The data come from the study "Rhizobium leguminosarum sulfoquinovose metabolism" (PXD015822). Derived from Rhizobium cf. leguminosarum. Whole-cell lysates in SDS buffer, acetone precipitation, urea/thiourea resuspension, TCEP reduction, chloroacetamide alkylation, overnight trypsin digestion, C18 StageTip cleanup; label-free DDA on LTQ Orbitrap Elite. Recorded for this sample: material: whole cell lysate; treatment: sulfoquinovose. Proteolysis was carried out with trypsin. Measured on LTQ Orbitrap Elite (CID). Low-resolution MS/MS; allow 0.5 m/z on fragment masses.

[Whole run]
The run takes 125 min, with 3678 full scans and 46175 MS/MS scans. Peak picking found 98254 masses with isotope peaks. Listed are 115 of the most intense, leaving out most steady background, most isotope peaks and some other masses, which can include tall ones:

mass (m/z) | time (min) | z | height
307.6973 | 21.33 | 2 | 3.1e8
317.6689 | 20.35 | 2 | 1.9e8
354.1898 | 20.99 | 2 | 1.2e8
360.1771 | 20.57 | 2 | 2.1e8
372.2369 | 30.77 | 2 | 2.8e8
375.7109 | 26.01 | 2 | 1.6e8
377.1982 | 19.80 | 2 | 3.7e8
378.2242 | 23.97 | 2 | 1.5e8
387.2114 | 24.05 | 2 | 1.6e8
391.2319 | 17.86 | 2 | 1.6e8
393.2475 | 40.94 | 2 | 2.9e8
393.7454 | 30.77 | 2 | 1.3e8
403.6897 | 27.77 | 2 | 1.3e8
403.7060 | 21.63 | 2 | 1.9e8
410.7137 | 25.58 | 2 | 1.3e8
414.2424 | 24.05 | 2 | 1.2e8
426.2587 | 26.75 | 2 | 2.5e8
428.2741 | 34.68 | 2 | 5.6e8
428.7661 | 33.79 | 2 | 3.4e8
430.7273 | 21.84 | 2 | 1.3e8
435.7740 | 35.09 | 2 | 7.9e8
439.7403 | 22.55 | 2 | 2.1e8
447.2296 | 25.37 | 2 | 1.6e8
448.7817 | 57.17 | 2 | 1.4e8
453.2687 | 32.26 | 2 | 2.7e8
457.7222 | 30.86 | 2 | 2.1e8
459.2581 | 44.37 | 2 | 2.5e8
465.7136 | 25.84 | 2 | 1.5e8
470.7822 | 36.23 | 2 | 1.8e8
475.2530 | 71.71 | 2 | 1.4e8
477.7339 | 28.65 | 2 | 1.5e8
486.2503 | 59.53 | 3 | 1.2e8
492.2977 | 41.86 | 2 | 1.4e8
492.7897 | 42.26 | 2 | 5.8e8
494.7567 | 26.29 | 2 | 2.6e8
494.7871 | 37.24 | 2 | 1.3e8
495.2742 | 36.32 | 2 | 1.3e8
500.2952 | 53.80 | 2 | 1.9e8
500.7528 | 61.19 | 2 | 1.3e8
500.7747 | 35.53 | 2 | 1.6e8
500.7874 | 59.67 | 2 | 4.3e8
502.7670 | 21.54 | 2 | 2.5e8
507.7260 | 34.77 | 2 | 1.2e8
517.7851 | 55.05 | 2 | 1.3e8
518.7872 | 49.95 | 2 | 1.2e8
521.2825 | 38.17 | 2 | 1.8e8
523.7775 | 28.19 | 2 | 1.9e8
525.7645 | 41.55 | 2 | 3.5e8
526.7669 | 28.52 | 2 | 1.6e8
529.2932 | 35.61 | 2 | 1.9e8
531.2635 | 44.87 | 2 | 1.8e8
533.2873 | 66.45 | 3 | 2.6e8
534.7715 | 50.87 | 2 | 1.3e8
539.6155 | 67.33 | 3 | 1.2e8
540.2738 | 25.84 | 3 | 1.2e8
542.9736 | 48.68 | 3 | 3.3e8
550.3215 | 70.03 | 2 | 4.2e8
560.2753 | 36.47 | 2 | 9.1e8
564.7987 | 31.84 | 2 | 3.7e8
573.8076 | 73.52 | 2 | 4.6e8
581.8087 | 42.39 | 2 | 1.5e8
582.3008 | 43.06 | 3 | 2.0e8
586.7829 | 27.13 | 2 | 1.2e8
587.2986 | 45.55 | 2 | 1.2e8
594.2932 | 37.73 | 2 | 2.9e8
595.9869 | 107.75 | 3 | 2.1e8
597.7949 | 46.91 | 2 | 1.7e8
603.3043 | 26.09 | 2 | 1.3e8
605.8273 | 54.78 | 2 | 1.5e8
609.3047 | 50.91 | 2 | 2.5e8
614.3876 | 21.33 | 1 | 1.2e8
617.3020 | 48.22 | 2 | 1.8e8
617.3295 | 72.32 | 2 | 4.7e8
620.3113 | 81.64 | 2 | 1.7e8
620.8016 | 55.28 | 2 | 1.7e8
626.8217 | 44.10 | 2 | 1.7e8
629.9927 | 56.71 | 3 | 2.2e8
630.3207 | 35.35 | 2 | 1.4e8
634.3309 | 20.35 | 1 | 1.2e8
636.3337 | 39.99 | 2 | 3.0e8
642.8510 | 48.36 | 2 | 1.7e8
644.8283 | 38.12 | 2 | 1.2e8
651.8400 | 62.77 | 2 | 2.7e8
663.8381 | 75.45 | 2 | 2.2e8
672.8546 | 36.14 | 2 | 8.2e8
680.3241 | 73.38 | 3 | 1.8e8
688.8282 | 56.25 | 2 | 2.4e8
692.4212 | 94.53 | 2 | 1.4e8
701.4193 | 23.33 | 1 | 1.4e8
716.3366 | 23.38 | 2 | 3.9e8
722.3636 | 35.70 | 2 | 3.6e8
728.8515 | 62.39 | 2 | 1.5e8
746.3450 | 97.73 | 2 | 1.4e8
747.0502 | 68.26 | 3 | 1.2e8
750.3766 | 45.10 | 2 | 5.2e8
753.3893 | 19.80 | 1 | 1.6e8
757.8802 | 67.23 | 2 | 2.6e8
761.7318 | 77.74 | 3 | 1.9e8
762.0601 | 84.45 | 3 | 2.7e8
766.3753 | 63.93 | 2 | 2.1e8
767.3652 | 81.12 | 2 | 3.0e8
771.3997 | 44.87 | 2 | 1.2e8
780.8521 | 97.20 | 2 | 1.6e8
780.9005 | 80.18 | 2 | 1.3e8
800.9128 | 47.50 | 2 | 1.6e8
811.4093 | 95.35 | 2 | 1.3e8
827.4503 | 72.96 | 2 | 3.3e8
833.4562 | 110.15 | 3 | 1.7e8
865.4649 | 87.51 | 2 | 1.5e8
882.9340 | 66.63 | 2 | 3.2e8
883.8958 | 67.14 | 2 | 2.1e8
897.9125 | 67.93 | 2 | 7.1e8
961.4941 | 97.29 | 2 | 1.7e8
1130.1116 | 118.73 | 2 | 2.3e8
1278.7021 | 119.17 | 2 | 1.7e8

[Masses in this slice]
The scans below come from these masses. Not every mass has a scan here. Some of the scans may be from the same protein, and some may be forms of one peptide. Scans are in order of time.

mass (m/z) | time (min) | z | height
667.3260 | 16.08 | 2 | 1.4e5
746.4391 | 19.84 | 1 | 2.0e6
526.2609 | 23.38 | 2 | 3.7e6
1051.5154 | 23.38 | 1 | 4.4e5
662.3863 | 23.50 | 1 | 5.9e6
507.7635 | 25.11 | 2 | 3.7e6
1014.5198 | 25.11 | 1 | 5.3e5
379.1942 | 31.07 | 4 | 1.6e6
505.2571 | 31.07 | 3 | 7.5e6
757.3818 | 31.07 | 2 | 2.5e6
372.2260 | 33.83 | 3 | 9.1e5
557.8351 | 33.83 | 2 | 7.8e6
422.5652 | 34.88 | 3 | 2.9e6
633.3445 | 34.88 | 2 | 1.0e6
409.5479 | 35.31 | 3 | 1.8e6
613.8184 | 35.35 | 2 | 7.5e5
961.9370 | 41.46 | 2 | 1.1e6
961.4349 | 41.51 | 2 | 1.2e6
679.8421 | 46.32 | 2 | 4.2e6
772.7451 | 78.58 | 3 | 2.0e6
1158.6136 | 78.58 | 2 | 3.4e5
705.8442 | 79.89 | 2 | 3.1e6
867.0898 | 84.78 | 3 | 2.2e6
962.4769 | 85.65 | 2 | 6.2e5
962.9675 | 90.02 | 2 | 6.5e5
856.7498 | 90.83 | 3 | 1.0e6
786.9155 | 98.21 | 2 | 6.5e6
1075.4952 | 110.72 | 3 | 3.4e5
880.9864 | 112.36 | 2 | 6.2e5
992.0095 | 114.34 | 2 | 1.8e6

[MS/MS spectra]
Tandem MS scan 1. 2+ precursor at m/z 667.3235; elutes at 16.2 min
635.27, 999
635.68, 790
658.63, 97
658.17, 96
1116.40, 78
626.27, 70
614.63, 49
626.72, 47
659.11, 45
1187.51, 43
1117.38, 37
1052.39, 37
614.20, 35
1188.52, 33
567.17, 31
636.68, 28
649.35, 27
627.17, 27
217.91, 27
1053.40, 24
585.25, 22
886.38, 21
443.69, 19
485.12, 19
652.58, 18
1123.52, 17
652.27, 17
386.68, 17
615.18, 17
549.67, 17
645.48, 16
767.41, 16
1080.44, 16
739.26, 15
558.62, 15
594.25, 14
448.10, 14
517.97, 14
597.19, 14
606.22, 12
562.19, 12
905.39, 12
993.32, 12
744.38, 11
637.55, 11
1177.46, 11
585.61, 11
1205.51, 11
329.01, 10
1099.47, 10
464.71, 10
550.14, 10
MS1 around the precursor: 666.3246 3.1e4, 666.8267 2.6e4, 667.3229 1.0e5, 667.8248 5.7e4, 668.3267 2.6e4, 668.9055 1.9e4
Ion assignments: y2 at 217.91, b5 at 567.17, y6-NH3 at 649.35, prec-H2O++ at 658.17, b8 at 886.38, b10 at 1116.40, b10 isotope at 1117.38, b11 at 1187.51, b11 isotope at 1188.52
Candidate peptides:
#1 RPSPETAM(ox)TEAK, probability 0.99
Source protein: Probable branched-chain-amino-acid aminotransferase (BA011_02375, A0A1B1C4U4, Rhizobium leguminosarum)

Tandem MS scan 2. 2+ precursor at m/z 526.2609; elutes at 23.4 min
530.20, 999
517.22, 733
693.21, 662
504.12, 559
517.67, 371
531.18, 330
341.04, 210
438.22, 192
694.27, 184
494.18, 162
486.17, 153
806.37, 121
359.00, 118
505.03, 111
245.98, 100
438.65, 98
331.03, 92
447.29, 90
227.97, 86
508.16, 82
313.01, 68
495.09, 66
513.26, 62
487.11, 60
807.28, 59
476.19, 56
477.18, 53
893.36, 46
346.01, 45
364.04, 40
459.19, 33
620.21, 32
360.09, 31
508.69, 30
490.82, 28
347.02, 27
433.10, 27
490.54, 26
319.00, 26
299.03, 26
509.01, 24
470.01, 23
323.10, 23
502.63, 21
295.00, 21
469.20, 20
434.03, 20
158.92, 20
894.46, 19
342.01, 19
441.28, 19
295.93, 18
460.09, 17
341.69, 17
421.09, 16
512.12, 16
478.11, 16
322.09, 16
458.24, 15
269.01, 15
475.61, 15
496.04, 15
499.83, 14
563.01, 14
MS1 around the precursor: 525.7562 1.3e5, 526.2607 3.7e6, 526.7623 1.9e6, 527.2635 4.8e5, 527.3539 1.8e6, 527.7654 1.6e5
Ion assignments: b3-H2O at 227.97, b3 at 245.98, y3 at 319.00, a4 at 331.03, b4-H2O at 341.04, b4 at 359.00, b4 isotope at 360.09, y4 at 433.10, y8-H2O++ at 438.22, y8++ at 447.29, a5 at 494.18, b5-H2O at 504.12, b5-H2O isotope at 505.03, prec-H2O++ at 517.22, y5 at 530.20, y5 isotope at 531.18, y6 at 693.21, y6 isotope at 694.27, y7 at 806.37, y7 isotope at 807.28, y8 at 893.36, y8 isotope at 894.46
Candidate peptides:
#1 TGSLYPNSGR, probability 0.99
Source protein: Probable branched-chain-amino-acid aminotransferase (BA011_02375, A0A1B1C4U4, Rhizobium leguminosarum)

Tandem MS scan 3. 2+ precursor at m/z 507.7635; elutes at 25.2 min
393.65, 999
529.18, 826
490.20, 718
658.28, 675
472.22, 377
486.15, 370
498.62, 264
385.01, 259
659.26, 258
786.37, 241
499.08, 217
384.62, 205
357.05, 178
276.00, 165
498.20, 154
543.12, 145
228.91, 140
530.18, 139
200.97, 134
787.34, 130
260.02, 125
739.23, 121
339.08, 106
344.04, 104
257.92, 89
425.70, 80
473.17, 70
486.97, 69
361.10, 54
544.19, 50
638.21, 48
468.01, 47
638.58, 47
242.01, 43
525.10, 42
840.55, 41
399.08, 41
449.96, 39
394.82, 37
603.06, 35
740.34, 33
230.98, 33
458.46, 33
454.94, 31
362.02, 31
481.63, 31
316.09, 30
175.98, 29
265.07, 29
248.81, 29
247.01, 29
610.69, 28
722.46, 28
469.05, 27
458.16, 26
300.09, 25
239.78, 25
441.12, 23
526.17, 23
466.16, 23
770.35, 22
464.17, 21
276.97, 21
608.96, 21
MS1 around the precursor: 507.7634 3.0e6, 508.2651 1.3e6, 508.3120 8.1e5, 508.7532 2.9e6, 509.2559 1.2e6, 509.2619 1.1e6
Ion assignments: a2 at 200.97, b2 at 228.91, y5++ at 265.07, y2 at 276.00, b3-H2O at 339.08, b3 at 357.05, y7-H2O++ at 384.62, y7++ at 393.65, a4 at 458.16, b4-H2O at 468.01, y4 at 472.22, y4 isotope at 473.17, b4 at 486.15, b4 isotope at 486.97, prec-H2O++ at 498.62, b5-H2O at 525.10, y5 at 529.18, y5 isotope at 530.18, b5 at 543.12, b5 isotope at 544.19, y6 at 658.28, y6 isotope at 659.26, b7 at 739.23, b7 isotope at 740.34, y7 at 786.37, y7 isotope at 787.34
Candidate peptides:
#1 DLQEGPVTR, probability 0.99
Source protein: Probable branched-chain-amino-acid aminotransferase (BA011_02375, A0A1B1C4U4, Rhizobium leguminosarum)

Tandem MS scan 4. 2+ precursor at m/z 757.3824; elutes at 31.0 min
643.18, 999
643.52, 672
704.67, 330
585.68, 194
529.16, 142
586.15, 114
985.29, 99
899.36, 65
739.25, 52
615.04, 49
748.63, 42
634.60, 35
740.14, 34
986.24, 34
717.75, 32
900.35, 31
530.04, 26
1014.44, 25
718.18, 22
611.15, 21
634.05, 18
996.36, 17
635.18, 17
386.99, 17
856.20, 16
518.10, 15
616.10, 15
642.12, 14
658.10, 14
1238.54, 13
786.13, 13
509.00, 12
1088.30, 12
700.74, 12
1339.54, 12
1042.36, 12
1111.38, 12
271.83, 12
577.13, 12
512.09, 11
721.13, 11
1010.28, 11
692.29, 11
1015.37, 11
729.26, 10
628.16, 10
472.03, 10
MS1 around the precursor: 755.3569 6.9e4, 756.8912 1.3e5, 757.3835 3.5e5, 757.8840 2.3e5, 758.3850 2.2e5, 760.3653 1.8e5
Compared with scan 3, this peptide measures about 499.24 Da heavier. Recurring here: that scan's y5. Moved by the same mass, divided by the ion's charge: scan 3's b4 to 985.29 (b8 here), b5 to 1042.36 (b9 here), y7++ to 643.18 (y11++ here).
Ion assignments: y5 at 529.16, y5 isotope at 530.04, y10++ at 585.68, b5 at 615.04, b5 isotope at 616.10, y11++ at 643.18, y8 at 899.36, y8 isotope at 900.35, b8 at 985.29, b8 isotope at 986.24, b9 at 1042.36, b12 at 1339.54
Candidate peptides:
#1 LDDRDLQEGPVTR, probability 0.99
Source protein: Probable branched-chain-amino-acid aminotransferase (BA011_02375, A0A1B1C4U4, Rhizobium leguminosarum)

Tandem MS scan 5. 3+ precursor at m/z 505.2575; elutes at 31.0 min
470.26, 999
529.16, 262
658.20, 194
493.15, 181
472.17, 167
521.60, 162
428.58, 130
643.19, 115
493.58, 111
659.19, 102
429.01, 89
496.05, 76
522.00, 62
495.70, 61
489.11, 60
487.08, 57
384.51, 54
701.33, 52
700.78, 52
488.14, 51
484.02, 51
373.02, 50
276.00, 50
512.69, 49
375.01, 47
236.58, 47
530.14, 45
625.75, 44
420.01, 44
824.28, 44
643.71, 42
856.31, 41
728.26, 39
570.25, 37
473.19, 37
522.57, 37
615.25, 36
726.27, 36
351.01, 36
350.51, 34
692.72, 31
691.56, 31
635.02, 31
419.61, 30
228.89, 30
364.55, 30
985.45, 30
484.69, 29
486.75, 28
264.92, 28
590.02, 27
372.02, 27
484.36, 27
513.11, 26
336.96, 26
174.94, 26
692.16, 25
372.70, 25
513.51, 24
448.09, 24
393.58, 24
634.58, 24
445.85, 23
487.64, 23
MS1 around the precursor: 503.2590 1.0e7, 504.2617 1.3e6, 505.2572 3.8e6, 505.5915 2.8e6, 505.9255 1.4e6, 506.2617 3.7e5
The same neutral mass as scan 4, at another charge and at about the same time. Recurring here: that scan's b5, b8, y5 and y11++.
Ion assignments: y1 at 174.94, b2 at 228.89, y2 at 276.00, b6++ at 364.55, y7++ at 393.58, b7++ at 428.58, y4 at 472.17, y4 isotope at 473.19, b8++ at 493.15, b9++ at 521.60, y5 at 529.16, y5 isotope at 530.14, b10++ at 570.25, b5 at 615.25, y11++ at 643.19, y6 at 658.20, y6 isotope at 659.19, y12++ at 700.78, b6 at 728.26, b7 at 856.31, b8 at 985.45
Candidate peptides:
#1 LDDRDLQEGPVTR, probability 0.99
Source protein: Probable branched-chain-amino-acid aminotransferase (BA011_02375, A0A1B1C4U4, Rhizobium leguminosarum)

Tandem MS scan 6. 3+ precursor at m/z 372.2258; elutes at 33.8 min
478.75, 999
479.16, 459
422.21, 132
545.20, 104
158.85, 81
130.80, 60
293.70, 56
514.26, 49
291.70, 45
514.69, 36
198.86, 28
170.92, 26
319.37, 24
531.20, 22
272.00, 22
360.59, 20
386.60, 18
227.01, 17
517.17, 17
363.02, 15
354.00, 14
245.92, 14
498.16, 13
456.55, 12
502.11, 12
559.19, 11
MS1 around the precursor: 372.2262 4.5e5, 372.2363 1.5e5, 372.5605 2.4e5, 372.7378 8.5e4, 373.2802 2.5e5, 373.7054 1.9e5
Ion assignments: a2 at 130.80, b2 at 158.85, b3 at 272.00, y8++ at 422.21, y9++ at 478.75, y10++ at 514.26, b6 at 531.20
Candidate peptides:
#1 SALAMGLKPVK, probability 0.99
Source protein: Probable branched-chain-amino-acid aminotransferase (BA011_02375, A0A1B1C4U4, Rhizobium leguminosarum)

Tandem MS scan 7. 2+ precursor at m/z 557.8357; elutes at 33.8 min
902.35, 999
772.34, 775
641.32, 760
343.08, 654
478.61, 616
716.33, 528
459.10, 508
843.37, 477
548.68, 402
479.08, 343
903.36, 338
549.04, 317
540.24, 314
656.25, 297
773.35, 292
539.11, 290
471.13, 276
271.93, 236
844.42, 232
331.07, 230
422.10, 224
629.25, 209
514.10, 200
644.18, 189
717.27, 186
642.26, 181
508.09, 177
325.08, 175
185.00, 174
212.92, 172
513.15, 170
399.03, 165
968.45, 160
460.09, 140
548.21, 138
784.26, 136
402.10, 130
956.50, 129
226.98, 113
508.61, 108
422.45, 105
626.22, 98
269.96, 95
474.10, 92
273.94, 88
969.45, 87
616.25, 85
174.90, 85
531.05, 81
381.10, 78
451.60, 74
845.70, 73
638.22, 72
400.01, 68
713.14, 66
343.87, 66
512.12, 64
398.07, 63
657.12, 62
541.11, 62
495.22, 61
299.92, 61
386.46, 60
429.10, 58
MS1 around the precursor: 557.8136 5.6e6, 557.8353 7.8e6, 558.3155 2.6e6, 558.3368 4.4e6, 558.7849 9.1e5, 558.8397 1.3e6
The same neutral mass as scan 6, in a different charge state and at about the same time. The peaks in common include scan 6's b3, b6, y8++ and y9++.
Ion assignments: b3 at 271.93, b4-H2O or y3-H2O at 325.08, y3 or b4 at 343.08, y8++ at 422.10, y4 at 471.13, b5 at 474.10, y9++ at 478.61, b6-H2O at 513.15, y10++ or b6-NH3 at 514.10, b6 at 531.05, prec-H2O++ at 548.68, a7 at 616.25, b7-H2O at 626.22, y6 at 641.32, y6 isotope at 642.26, b7 at 644.18, y7 at 772.34, y7 isotope at 773.35, y8 at 843.37, y8 isotope at 844.42, y9 at 956.50, b10 at 968.45, b10 isotope at 969.45
Candidate peptides:
#1 SALAMGLKPVK, probability 0.99
Source protein: Probable branched-chain-amino-acid aminotransferase (BA011_02375, A0A1B1C4U4, Rhizobium leguminosarum)

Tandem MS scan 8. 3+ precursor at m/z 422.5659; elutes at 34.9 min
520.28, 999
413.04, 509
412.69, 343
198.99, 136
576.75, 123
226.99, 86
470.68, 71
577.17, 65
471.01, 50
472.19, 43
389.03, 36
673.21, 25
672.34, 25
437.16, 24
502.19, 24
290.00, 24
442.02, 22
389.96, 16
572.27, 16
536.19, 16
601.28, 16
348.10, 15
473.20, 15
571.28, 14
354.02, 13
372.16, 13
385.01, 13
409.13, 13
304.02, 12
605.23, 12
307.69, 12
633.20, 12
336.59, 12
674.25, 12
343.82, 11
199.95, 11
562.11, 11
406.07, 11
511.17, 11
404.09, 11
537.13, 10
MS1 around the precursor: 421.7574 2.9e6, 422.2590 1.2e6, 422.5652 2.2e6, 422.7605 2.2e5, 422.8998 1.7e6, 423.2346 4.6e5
Ion assignments: a2 at 198.99, b2 at 226.99, y8++ at 470.68, b5 or y9++ at 520.28, y10++ at 576.75
Candidate peptides:
#1 LLVGHLAEEER, probability 0.99
Source protein: IclR family transcriptional regulator (HLI17_01620, A0A7Y2W3G9, Rhizobium laguerreae)

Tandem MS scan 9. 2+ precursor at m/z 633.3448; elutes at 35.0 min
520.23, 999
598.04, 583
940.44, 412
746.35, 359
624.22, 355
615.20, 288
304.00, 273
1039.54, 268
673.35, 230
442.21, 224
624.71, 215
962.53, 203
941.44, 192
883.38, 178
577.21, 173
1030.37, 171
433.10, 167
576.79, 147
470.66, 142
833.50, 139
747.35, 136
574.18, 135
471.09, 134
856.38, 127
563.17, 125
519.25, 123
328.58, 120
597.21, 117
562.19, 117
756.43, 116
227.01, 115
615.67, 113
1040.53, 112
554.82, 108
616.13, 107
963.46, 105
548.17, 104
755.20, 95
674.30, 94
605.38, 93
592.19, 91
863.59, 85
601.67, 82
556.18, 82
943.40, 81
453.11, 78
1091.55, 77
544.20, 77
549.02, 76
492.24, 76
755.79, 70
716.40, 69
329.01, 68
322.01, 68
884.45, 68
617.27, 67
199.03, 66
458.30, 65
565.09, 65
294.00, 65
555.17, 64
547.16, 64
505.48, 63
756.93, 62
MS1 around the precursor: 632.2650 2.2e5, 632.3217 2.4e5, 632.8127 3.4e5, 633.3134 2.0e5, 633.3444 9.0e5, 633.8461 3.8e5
Same neutral mass as scan 8, in a different charge state and at about the same time. The peaks in common include scan 8's b2, y8++ and y10++.
Ion assignments: a2 at 199.03, b2 at 227.01, y2 at 304.00, y3 at 433.10, y7++ at 442.21, y8++ at 470.66, a5 at 492.24, b5 or y9++ at 520.23, y4-H2O at 544.20, y4 at 562.19, y10++ at 576.79, a6 at 605.38, prec-H2O++ at 624.22, y6 at 746.35, y6 isotope at 747.35, b8 at 833.50, y7 at 883.38, y7 isotope at 884.45, y8 at 940.44, y8 isotope at 941.44, b9 at 962.53, b9 isotope at 963.46, y9 at 1039.54, y9 isotope at 1040.53, b10 at 1091.55
Candidate peptides:
#1 LLVGHLAEEER, probability 0.99
Source protein: IclR family transcriptional regulator (HLI17_01620, A0A7Y2W3G9, Rhizobium laguerreae)

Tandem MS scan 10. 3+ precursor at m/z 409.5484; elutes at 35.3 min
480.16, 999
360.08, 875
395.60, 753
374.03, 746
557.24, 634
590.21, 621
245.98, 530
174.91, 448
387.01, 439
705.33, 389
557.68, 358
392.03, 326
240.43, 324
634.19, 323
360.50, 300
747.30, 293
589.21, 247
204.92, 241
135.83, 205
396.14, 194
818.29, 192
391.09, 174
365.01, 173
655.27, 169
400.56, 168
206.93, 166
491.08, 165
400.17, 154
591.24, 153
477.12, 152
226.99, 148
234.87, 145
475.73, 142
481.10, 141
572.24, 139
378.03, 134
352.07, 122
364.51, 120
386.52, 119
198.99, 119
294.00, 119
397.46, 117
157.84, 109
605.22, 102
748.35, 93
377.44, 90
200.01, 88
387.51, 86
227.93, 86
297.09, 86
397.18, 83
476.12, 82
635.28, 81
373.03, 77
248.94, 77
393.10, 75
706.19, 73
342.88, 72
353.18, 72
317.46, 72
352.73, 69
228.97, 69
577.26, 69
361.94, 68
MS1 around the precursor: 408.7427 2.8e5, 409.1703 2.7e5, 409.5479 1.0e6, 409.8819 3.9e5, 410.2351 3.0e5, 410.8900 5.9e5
Ion assignments: immonium Y at 135.83, y1 at 174.91, y2 at 245.98, a2 at 248.94, y5++ at 297.09, b6++ at 374.03, y3-H2O at 391.09, b3-H2O at 396.14, b7-H2O++ at 400.56, y8++ at 475.73, y4 at 480.16, y4 isotope at 481.10, b8++ at 491.08, y9++ at 557.24, b4 at 577.26, b5 at 634.19, b5 isotope at 635.28, b6 at 747.30, b6 isotope at 748.35, b7 at 818.29
Candidate peptides:
#1 LYHYGLAYAR, probability 0.99
Source protein: IclR family transcriptional regulator (HLI17_01620, A0A7Y2W3G9, Rhizobium laguerreae)

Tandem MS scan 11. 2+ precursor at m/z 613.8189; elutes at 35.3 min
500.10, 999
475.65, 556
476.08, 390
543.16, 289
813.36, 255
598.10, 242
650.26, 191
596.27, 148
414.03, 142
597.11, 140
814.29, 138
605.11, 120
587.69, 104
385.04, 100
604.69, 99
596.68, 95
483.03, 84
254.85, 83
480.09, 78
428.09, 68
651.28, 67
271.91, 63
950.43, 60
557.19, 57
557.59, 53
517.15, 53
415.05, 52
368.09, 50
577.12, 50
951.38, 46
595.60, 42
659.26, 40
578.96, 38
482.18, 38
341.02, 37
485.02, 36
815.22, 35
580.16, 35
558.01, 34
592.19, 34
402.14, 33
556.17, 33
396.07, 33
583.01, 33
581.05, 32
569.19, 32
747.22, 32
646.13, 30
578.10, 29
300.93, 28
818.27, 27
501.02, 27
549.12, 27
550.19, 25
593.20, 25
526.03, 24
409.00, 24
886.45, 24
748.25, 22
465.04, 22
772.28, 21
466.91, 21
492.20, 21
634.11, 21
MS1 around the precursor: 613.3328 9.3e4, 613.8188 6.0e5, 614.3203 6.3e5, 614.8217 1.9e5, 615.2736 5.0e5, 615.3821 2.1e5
Same neutral mass as scan 10, in a different charge state and at about the same time. The peaks in common include scan 10's b4, b6, b7, y4 and y8++.
Ion assignments: b3-H2O at 396.07, b3 at 414.03, b3 isotope at 415.05, y8++ at 475.65, y4 at 480.09, a4 at 549.12, b4 at 577.12, prec-H2O++ at 604.69, y6 at 650.26, y6 isotope at 651.28, b6 at 747.22, y7 at 813.36, y7 isotope at 814.29, b7 at 818.27, y8 at 950.43, y8 isotope at 951.38
Candidate peptides:
#1 LYHYGLAYAR, probability 0.99
Source protein: IclR family transcriptional regulator (HLI17_01620, A0A7Y2W3G9, Rhizobium laguerreae)

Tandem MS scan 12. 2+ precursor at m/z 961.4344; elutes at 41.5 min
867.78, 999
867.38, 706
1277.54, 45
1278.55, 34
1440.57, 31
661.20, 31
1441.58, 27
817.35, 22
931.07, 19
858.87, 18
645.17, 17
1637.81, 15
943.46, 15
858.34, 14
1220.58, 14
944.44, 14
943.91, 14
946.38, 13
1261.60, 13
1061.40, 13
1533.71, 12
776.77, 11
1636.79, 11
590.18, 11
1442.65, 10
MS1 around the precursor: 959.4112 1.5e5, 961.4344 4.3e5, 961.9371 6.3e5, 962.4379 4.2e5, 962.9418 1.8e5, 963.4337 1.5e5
Ion assignments: y6 at 590.18, y7 at 661.20, y9 at 817.35, y17++ at 867.78, b12 at 1261.60, y13 at 1277.54, y13 isotope at 1278.55, y14 at 1440.57, y14 isotope at 1441.58
Candidate peptides:
#1 TSPPVYSEDEGVADEAAGK, probability 0.99
Source protein: IclR family transcriptional regulator (HLI17_01620, A0A7Y2W3G9, Rhizobium laguerreae)

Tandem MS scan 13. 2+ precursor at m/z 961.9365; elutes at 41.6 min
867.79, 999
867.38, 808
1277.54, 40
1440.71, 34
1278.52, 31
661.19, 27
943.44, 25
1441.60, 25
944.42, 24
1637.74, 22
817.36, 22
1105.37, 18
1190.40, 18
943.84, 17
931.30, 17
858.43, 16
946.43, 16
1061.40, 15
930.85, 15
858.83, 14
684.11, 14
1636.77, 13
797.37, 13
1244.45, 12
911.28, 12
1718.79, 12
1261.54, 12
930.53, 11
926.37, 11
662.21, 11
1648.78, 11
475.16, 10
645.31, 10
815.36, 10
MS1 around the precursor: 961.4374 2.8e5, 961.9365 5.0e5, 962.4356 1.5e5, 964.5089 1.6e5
Ion assignments: y5 at 475.16, y7 at 661.19, y7 isotope at 662.21, y9 at 817.36, y17++ at 867.79, b12 at 1261.54, y13 at 1277.54, y13 isotope at 1278.52, y14 at 1440.71, y14 isotope at 1441.60
Candidate peptides:
#1 TSPPVYSEDEGVADEAAGK with an M+1 precursor, probability 0.99
Source protein: IclR family transcriptional regulator (HLI17_01620, A0A7Y2W3G9, Rhizobium laguerreae)

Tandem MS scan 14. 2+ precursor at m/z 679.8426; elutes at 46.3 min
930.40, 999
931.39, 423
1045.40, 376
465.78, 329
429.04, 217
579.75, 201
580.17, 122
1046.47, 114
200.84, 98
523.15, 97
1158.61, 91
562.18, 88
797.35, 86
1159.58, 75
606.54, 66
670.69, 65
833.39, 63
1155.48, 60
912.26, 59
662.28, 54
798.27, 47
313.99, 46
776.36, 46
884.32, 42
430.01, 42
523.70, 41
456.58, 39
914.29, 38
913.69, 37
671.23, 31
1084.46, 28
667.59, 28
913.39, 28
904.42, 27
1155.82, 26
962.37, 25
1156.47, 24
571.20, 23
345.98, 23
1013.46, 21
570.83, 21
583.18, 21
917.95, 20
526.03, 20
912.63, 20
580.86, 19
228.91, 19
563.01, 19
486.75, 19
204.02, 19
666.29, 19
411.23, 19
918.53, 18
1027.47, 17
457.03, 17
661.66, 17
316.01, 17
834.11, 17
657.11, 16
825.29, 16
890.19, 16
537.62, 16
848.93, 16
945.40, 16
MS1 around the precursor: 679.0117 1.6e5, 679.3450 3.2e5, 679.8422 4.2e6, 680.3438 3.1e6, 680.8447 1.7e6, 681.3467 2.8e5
Ion assignments: b2 at 200.84, y2 at 204.02, b3 at 313.99, y4 at 345.98, b4 at 429.04, b4 isotope at 430.01, y10++ at 465.78, y11++ at 523.15, b5 at 526.03, y6 at 562.18, y6 isotope at 563.01, y12++ at 579.75, b6 at 583.18, y8 at 776.36, b8 at 797.35, b8 isotope at 798.27, y9 at 833.39, b9 at 884.32, y10 at 930.40, y10 isotope at 931.39, b10 at 1013.46, y11 at 1045.40, y11 isotope at 1046.47, b11 at 1084.46, b12 at 1155.48, y12 at 1158.61, y12 isotope at 1159.58
Candidate peptides:
#1 AEIDPGTLSEAAGK, probability 0.99
Source protein: IclR family transcriptional regulator (HLI17_01620, A0A7Y2W3G9, Rhizobium laguerreae)

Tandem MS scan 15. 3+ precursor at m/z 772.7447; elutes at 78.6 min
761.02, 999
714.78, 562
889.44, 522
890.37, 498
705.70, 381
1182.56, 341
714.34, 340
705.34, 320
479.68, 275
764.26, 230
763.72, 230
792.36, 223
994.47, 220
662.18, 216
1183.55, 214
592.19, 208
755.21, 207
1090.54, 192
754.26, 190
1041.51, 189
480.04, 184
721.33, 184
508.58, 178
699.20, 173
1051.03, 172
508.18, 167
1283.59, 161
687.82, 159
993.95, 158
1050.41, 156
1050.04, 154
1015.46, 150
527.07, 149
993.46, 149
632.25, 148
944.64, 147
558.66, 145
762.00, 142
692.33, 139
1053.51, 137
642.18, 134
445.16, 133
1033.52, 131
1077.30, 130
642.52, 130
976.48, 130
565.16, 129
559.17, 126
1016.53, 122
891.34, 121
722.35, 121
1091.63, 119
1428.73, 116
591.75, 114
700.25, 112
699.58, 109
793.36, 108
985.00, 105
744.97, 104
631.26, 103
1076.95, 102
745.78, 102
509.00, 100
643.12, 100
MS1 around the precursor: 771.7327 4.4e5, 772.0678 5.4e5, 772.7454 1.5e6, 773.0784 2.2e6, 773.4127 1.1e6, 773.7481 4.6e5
Ion assignments: b5-NH3 or y11-H2O++ at 508.18, y5 at 565.16, b10++ at 591.75, y13++ at 632.25, b11++ at 642.18, b13++ at 714.78, y7 at 721.33, y8 at 792.36, y8 isotope at 793.36, y9 at 889.44, y10 at 976.48, b19++ or y19-H2O++ at 993.46, y11 at 1033.52, b20++ at 1050.04, b9 at 1053.51, b10 at 1182.56, b10 isotope at 1183.55, b11 at 1283.59
Candidate peptides:
#1 ALQVIDHLYETGSPAGVYAIAK, probability 0.99
Source protein: IclR family transcriptional regulator (HLI17_01620, A0A7Y2W3G9, Rhizobium laguerreae)

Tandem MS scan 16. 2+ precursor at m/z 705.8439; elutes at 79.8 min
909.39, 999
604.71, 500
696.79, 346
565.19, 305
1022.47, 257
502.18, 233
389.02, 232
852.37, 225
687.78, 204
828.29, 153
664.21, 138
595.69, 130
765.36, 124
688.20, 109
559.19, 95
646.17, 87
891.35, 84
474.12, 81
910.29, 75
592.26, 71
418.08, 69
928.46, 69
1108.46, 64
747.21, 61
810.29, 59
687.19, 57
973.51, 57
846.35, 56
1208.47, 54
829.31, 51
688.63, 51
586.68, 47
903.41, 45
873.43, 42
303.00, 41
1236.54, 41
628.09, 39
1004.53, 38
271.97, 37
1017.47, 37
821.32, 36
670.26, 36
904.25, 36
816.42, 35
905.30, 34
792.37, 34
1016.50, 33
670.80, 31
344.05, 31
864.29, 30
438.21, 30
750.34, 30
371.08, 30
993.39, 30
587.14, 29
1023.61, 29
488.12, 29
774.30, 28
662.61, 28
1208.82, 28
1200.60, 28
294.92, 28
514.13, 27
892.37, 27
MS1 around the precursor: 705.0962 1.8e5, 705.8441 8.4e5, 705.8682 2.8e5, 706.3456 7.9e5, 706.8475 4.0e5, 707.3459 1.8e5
Ion assignments: y3 at 303.00, b3-H2O at 371.08, b3 at 389.02, y4 at 418.08, a4 at 474.12, b4 at 502.18, b5 at 559.19, y5 at 565.19, y11-H2O++ at 595.69, y11++ at 604.71, b6 at 646.17, y6 at 664.21, y12++ at 670.26, prec-H2O++ at 696.79, y7 at 765.36, b8-H2O at 828.29, b8-H2O isotope at 829.31, b8 at 846.35, y8 at 852.37, y9-H2O at 891.35, y9 at 909.39, y9 isotope at 910.29, b9 at 993.39, y10-H2O at 1004.53, y10 at 1022.47, y10 isotope at 1023.61, b10 at 1108.46, b12 at 1236.54
Candidate peptides:
#1 AMWLGSTVFDGAR, probability 0.99
Source protein: Probable branched-chain-amino-acid aminotransferase (BA011_02375, A0A1B1C4U4, Rhizobium leguminosarum)

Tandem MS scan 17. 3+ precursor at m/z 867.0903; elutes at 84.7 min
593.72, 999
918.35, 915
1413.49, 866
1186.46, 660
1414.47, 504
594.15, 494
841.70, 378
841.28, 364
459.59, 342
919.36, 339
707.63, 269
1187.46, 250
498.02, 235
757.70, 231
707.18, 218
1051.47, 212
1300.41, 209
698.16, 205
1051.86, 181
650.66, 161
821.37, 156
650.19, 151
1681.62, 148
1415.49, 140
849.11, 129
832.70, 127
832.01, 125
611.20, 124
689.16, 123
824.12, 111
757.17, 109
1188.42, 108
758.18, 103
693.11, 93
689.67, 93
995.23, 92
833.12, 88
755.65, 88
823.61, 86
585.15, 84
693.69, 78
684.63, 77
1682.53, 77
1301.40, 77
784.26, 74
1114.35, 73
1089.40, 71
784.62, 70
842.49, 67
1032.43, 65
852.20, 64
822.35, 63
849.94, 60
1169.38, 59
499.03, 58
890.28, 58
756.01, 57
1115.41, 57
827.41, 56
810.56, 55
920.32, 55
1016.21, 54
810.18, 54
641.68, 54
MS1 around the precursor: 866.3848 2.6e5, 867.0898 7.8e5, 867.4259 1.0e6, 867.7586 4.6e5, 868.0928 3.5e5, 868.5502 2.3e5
Ion assignments: y9++ at 459.59, y5 at 498.02, y5 isotope at 499.03, y12-NH3++ or y12-H2O++ at 585.15, y12++ at 593.72, y6 at 611.20, y13++ at 650.19, b12-H2O++ at 698.16, b12++ at 707.63, b13++ at 755.65, b14++ at 784.26, y8 at 821.37, y8 isotope at 822.35, y16-H2O++ at 827.41, b15++ at 841.70, b16++ at 890.28, y9 at 918.35, y9 isotope at 919.36, b18++ at 995.23, y10 at 1032.43, b19++ at 1051.47, y11 at 1089.40, b10 at 1114.35, b10 isotope at 1115.41, y12 at 1186.46, y12 isotope at 1187.46, b11 at 1300.41, b11 isotope at 1301.40, b12 at 1413.49, b12 isotope at 1414.47, b15 at 1681.62, b15 isotope at 1682.53
Candidate peptides:
#1 STTWTHVDGEWLPGNPPLIGPTSH, probability 0.90
Source protein: Probable branched-chain-amino-acid aminotransferase (BA011_02375, A0A1B1C4U4, Rhizobium leguminosarum)

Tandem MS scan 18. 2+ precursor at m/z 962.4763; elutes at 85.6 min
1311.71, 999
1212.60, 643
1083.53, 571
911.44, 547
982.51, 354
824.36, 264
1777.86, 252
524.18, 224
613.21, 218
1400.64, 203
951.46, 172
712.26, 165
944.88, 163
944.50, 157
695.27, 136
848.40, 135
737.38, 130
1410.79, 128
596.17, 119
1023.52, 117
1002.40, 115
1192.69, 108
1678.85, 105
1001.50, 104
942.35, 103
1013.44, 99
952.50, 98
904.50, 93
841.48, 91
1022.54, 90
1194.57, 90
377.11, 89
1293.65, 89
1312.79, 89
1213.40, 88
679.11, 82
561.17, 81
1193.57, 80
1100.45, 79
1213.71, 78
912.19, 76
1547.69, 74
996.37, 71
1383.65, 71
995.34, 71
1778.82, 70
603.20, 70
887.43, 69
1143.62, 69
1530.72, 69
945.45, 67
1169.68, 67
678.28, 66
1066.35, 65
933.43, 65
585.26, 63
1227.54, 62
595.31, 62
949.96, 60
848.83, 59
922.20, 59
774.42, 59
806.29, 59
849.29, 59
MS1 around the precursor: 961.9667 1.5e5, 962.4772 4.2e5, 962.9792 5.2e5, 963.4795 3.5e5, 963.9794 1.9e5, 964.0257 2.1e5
Ion assignments: y3 at 377.11, y4 at 524.18, a6 at 585.26, b6-H2O at 595.31, b6-NH3 at 596.17, b6 at 613.21, b7-NH3 at 695.27, b7 at 712.26, y6 at 737.38, y7 or b8-NH3 at 824.36, b8 at 841.48, y16++ at 848.40, y8 at 911.44, b9 at 942.35, y9 at 982.51, b10-H2O at 995.34, b10-NH3 at 996.37, b10 at 1013.44, y10 at 1083.53, b11 at 1100.45, y11-H2O at 1194.57, y11 at 1212.60, y11 isotope at 1213.40, y12-H2O at 1293.65, y12 at 1311.71, y12 isotope at 1312.79, b14-NH3 at 1383.65, b14 at 1400.64, y13 at 1410.79, b15-NH3 at 1530.72, b15 at 1547.69, b16 at 1678.85, b17 at 1777.86, b17 isotope at 1778.82
Candidate peptides:
#1 DLNGNVVETASSNVFMVK, probability 0.99
Source protein: Probable branched-chain-amino-acid aminotransferase (BA011_02375, A0A1B1C4U4, Rhizobium leguminosarum)

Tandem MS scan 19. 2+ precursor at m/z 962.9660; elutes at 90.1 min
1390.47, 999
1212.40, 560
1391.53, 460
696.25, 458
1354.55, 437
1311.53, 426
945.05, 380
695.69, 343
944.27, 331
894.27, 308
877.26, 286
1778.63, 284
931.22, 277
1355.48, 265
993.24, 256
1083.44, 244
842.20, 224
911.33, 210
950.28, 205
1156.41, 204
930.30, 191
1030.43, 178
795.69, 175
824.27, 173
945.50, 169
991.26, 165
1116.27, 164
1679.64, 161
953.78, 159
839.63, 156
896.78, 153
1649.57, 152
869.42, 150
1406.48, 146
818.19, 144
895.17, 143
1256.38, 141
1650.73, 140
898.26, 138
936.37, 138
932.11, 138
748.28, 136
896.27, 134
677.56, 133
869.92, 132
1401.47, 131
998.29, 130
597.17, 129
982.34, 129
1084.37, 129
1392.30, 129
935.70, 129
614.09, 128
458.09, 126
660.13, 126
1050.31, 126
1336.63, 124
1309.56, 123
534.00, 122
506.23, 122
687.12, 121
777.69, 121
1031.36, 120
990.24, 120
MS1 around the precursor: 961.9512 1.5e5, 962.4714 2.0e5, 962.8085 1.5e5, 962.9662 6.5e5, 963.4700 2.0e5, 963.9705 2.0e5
Compared with scan 18, this peptide measures about 0.98 Da heavier. Shared peaks include that scan's y8, y9, y10, y11 and y12.
Ion assignments: y4-H2O at 506.23, b6-NH3 at 597.17, b6 at 614.09, b7-NH3 at 696.25, y7 or b8-H2O at 824.27, b8 at 842.20, y8-NH3 at 894.27, y8-NH3 isotope at 895.17, y8 at 911.33, prec-H2O++ at 953.78, y9 at 982.34, y10 at 1083.44, y11 at 1212.40, y12 at 1311.53, b14 at 1401.47, b16 at 1679.64, b17 at 1778.63
Candidate peptides:
#1 DLN(deam)GNVVETASSNVFMVK, probability 0.85
#2 DLNGN(deam)VVETASSNVFMVK, probability 0.10
Source protein: Probable branched-chain-amino-acid aminotransferase (BA011_02375, A0A1B1C4U4, Rhizobium leguminosarum)

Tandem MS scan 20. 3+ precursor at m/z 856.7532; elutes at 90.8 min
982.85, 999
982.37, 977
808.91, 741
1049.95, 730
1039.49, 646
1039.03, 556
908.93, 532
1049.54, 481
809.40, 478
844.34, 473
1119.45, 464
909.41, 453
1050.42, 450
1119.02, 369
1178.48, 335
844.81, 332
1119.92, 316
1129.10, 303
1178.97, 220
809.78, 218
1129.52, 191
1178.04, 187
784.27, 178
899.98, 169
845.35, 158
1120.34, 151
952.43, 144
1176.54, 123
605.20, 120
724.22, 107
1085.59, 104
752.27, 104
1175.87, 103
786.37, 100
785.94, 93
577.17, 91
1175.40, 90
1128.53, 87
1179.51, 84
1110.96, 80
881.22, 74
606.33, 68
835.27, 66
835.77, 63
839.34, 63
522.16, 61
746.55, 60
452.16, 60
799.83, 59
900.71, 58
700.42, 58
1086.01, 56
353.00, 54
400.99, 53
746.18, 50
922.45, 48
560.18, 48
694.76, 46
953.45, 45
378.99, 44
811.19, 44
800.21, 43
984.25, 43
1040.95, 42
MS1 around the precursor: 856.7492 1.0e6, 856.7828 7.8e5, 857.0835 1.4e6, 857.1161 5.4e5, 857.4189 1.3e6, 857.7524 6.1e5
Ion assignments: y4 at 522.16, b5 at 605.20, y14++ at 694.76, y21+++ at 746.55, b6 at 752.27, y22+++ at 784.27, y16++ at 808.91, y17++ at 844.34, y18-H2O++ at 899.98, y18++ at 908.93, y8 at 922.45, b8 at 952.43, b8 isotope at 953.45, y19++ at 982.85, y20++ at 1039.49, b9 at 1049.54, y21++ at 1119.45, y22++ at 1175.87
Candidate peptides:
#1 FALC(cam)LFEAPMGGHGGTSLTVSPYR, probability 0.98
Source protein: Probable branched-chain-amino-acid aminotransferase (BA011_02375, A0A1B1C4U4, Rhizobium leguminosarum)

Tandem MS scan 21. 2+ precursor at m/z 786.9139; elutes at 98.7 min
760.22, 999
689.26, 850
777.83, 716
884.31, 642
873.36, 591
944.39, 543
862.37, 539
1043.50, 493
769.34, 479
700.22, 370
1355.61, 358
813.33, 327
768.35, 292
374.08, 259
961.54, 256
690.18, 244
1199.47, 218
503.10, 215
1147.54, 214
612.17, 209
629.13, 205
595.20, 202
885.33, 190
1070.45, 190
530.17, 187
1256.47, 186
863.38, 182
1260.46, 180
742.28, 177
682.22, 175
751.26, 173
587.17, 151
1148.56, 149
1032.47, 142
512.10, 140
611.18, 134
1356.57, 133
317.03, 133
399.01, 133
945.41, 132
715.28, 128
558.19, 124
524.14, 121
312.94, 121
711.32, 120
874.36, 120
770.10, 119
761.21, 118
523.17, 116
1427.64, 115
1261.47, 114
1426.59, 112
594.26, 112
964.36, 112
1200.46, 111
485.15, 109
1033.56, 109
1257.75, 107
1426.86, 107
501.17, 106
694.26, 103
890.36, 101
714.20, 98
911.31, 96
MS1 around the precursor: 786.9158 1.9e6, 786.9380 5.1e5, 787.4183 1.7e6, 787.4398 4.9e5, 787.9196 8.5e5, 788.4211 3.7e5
Ion assignments: y3 at 317.03, y4 at 374.08, b4-H2O at 399.01, y5-H2O at 485.15, y5 at 503.10, b5-H2O at 512.10, b5 at 530.17, b6-H2O at 611.18, b6 at 629.13, b7-H2O at 682.22, y6 at 689.26, y6 isotope at 690.18, b7 at 700.22, y7-H2O at 742.28, y7 at 760.22, y7 isotope at 761.21, prec-H2O++ at 777.83, b8 at 813.33, y8 at 873.36, y8 isotope at 874.36, b9 at 884.31, b9 isotope at 885.33, y9 at 944.39, y9 isotope at 945.41, y10 at 1043.50, b10 at 1070.45, b11 at 1199.47, b11 isotope at 1200.46, b12 at 1256.47, b13 at 1355.61, b13 isotope at 1356.57, b14 at 1426.59
Candidate peptides:
#1 SAEEIVALAWEGVAK, probability 0.99
Source protein: Probable branched-chain-amino-acid aminotransferase (BA011_02375, A0A1B1C4U4, Rhizobium leguminosarum)

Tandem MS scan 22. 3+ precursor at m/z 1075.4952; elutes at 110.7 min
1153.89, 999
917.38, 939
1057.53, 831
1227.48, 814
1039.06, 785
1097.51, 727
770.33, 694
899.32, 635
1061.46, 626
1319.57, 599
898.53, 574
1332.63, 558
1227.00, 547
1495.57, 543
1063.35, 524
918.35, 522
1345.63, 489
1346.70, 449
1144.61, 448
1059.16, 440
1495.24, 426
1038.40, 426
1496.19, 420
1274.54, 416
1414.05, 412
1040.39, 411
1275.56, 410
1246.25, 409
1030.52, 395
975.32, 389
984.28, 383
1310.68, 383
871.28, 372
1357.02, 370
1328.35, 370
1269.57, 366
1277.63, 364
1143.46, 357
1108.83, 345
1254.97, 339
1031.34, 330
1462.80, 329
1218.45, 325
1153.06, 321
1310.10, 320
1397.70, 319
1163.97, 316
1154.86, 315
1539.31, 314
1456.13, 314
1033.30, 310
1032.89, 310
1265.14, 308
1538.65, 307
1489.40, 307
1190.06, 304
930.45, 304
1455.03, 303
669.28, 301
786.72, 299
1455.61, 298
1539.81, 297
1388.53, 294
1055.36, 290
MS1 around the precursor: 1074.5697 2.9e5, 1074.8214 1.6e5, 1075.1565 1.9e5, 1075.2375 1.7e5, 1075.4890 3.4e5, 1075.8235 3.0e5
Ion assignments: y6 at 669.28, y7 at 770.33, y8 at 917.38, y8 isotope at 918.35, y9 at 1030.52, y9 isotope at 1031.34, b19++ at 1032.89, b22++ at 1227.00, y11 at 1274.54, y11 isotope at 1275.56, b23++ at 1277.63, b24++ at 1328.35, y12 at 1345.63, y12 isotope at 1346.70, b26++ at 1414.05, y13-H2O at 1455.61, b27++ at 1495.24, b28++ at 1538.65
Candidate peptides:
#1 AGFDVHEATLSVEDFMQADEIFTTGNYSK with an M+2 precursor, probability 0.90
Source protein: Probable branched-chain-amino-acid aminotransferase (BA011_02375, A0A1B1C4U4, Rhizobium leguminosarum)

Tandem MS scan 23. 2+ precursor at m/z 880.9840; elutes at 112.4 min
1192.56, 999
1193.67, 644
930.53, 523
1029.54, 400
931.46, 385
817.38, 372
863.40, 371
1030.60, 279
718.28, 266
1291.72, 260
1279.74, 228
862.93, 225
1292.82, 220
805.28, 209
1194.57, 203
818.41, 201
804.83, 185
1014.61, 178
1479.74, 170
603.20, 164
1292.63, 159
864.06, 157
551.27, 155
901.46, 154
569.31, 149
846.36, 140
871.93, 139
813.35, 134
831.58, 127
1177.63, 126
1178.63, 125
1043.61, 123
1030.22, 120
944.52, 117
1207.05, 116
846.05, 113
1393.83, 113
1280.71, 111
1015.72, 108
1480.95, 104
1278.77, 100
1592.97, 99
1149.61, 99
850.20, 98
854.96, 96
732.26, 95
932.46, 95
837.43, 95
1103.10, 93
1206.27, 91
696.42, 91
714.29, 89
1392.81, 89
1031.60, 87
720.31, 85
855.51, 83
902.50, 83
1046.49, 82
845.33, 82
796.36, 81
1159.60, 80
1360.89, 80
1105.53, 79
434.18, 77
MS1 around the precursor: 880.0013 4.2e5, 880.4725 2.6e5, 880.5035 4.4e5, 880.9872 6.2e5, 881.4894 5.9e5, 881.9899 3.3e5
Ion assignments: b6-H2O at 551.27, b6 at 569.31, y5 at 603.20, b7-H2O at 714.29, y6 at 718.28, b7 at 732.26, b8-H2O at 813.35, y7 at 817.38, y7 isotope at 818.41, prec-H2O++ at 871.93, y8 at 930.53, y8 isotope at 931.46, b9 at 944.52, y9 at 1029.54, b10 at 1043.61, y10 at 1192.56, y10 isotope at 1193.67, y11 at 1291.72, y11 isotope at 1292.63, y12 at 1392.81, y13 at 1479.74, y14 at 1592.97
Candidate peptides:
#1 APLSTVYVIVDDLVEK, probability 0.99
Source protein: IclR family transcriptional regulator (HLI17_01620, A0A7Y2W3G9, Rhizobium laguerreae)

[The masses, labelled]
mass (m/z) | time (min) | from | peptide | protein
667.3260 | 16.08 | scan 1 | RPSPETAM(ox)TEAK | Probable branched-chain-amino-acid aminotransferase (A0A1B1C4U4)
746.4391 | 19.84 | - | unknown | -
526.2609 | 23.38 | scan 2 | TGSLYPNSGR | Probable branched-chain-amino-acid aminotransferase (A0A1B1C4U4)
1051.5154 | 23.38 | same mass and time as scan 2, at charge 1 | TGSLYPNSGR | Probable branched-chain-amino-acid aminotransferase (A0A1B1C4U4)
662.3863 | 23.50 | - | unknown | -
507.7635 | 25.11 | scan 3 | DLQEGPVTR | Probable branched-chain-amino-acid aminotransferase (A0A1B1C4U4)
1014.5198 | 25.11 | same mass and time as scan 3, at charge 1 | DLQEGPVTR | Probable branched-chain-amino-acid aminotransferase (A0A1B1C4U4)
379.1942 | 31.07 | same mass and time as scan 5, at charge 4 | LDDRDLQEGPVTR | Probable branched-chain-amino-acid aminotransferase (A0A1B1C4U4)
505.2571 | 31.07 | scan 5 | LDDRDLQEGPVTR | Probable branched-chain-amino-acid aminotransferase (A0A1B1C4U4)
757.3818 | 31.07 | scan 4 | LDDRDLQEGPVTR | Probable branched-chain-amino-acid aminotransferase (A0A1B1C4U4)
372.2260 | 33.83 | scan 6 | SALAMGLKPVK | Probable branched-chain-amino-acid aminotransferase (A0A1B1C4U4)
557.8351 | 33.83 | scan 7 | SALAMGLKPVK | Probable branched-chain-amino-acid aminotransferase (A0A1B1C4U4)
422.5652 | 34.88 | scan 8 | LLVGHLAEEER | IclR family transcriptional regulator (A0A7Y2W3G9)
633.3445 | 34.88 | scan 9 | LLVGHLAEEER | IclR family transcriptional regulator (A0A7Y2W3G9)
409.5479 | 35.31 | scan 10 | LYHYGLAYAR | IclR family transcriptional regulator (A0A7Y2W3G9)
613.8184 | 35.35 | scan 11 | LYHYGLAYAR | IclR family transcriptional regulator (A0A7Y2W3G9)
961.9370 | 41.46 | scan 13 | TSPPVYSEDEGVADEAAGK with an M+1 precursor | IclR family transcriptional regulator (A0A7Y2W3G9)
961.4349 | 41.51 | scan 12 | TSPPVYSEDEGVADEAAGK | IclR family transcriptional regulator (A0A7Y2W3G9)
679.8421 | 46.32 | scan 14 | AEIDPGTLSEAAGK | IclR family transcriptional regulator (A0A7Y2W3G9)
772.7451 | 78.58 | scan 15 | ALQVIDHLYETGSPAGVYAIAK | IclR family transcriptional regulator (A0A7Y2W3G9)
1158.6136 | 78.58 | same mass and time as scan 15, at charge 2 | ALQVIDHLYETGSPAGVYAIAK | IclR family transcriptional regulator (A0A7Y2W3G9)
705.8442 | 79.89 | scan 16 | AMWLGSTVFDGAR | Probable branched-chain-amino-acid aminotransferase (A0A1B1C4U4)
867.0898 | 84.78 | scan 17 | STTWTHVDGEWLPGNPPLIGPTSH | Probable branched-chain-amino-acid aminotransferase (A0A1B1C4U4)
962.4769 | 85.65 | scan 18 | DLNGNVVETASSNVFMVK | Probable branched-chain-amino-acid aminotransferase (A0A1B1C4U4)
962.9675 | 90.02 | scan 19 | DLN(deam)GNVVETASSNVFMVK (site uncertain) | Probable branched-chain-amino-acid aminotransferase (A0A1B1C4U4)
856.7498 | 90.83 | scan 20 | FALC(cam)LFEAPMGGHGGTSLTVSPYR | Probable branched-chain-amino-acid aminotransferase (A0A1B1C4U4)
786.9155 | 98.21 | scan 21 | SAEEIVALAWEGVAK | Probable branched-chain-amino-acid aminotransferase (A0A1B1C4U4)
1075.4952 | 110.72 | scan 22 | AGFDVHEATLSVEDFMQADEIFTTGNYSK with an M+2 precursor | Probable branched-chain-amino-acid aminotransferase (A0A1B1C4U4)
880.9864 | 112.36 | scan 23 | APLSTVYVIVDDLVEK | IclR family transcriptional regulator (A0A7Y2W3G9)
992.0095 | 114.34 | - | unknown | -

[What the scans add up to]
- Scans 1, 2, 3, 4, 5, 6, 7, 16, 17, 18, 19, 20, 21 and 22: 11 peptides of Probable branched-chain-amino-acid aminotransferase (BA011_02375, A0A1B1C4U4, Rhizobium leguminosarum). These scans cover residues 9-45, 64-89, 122-167, 184-201, 230-258 and 265-277 of its 295 residues.
- Scans 8, 9, 10, 11, 12, 13, 14, 15 and 23: 6 peptides of IclR family transcriptional regulator (HLI17_01620, A0A7Y2W3G9, Rhizobium laguerreae). These scans cover residues 10-28, 41-62, 66-81, 98-107, 172-182 and 198-211 of its 282 residues.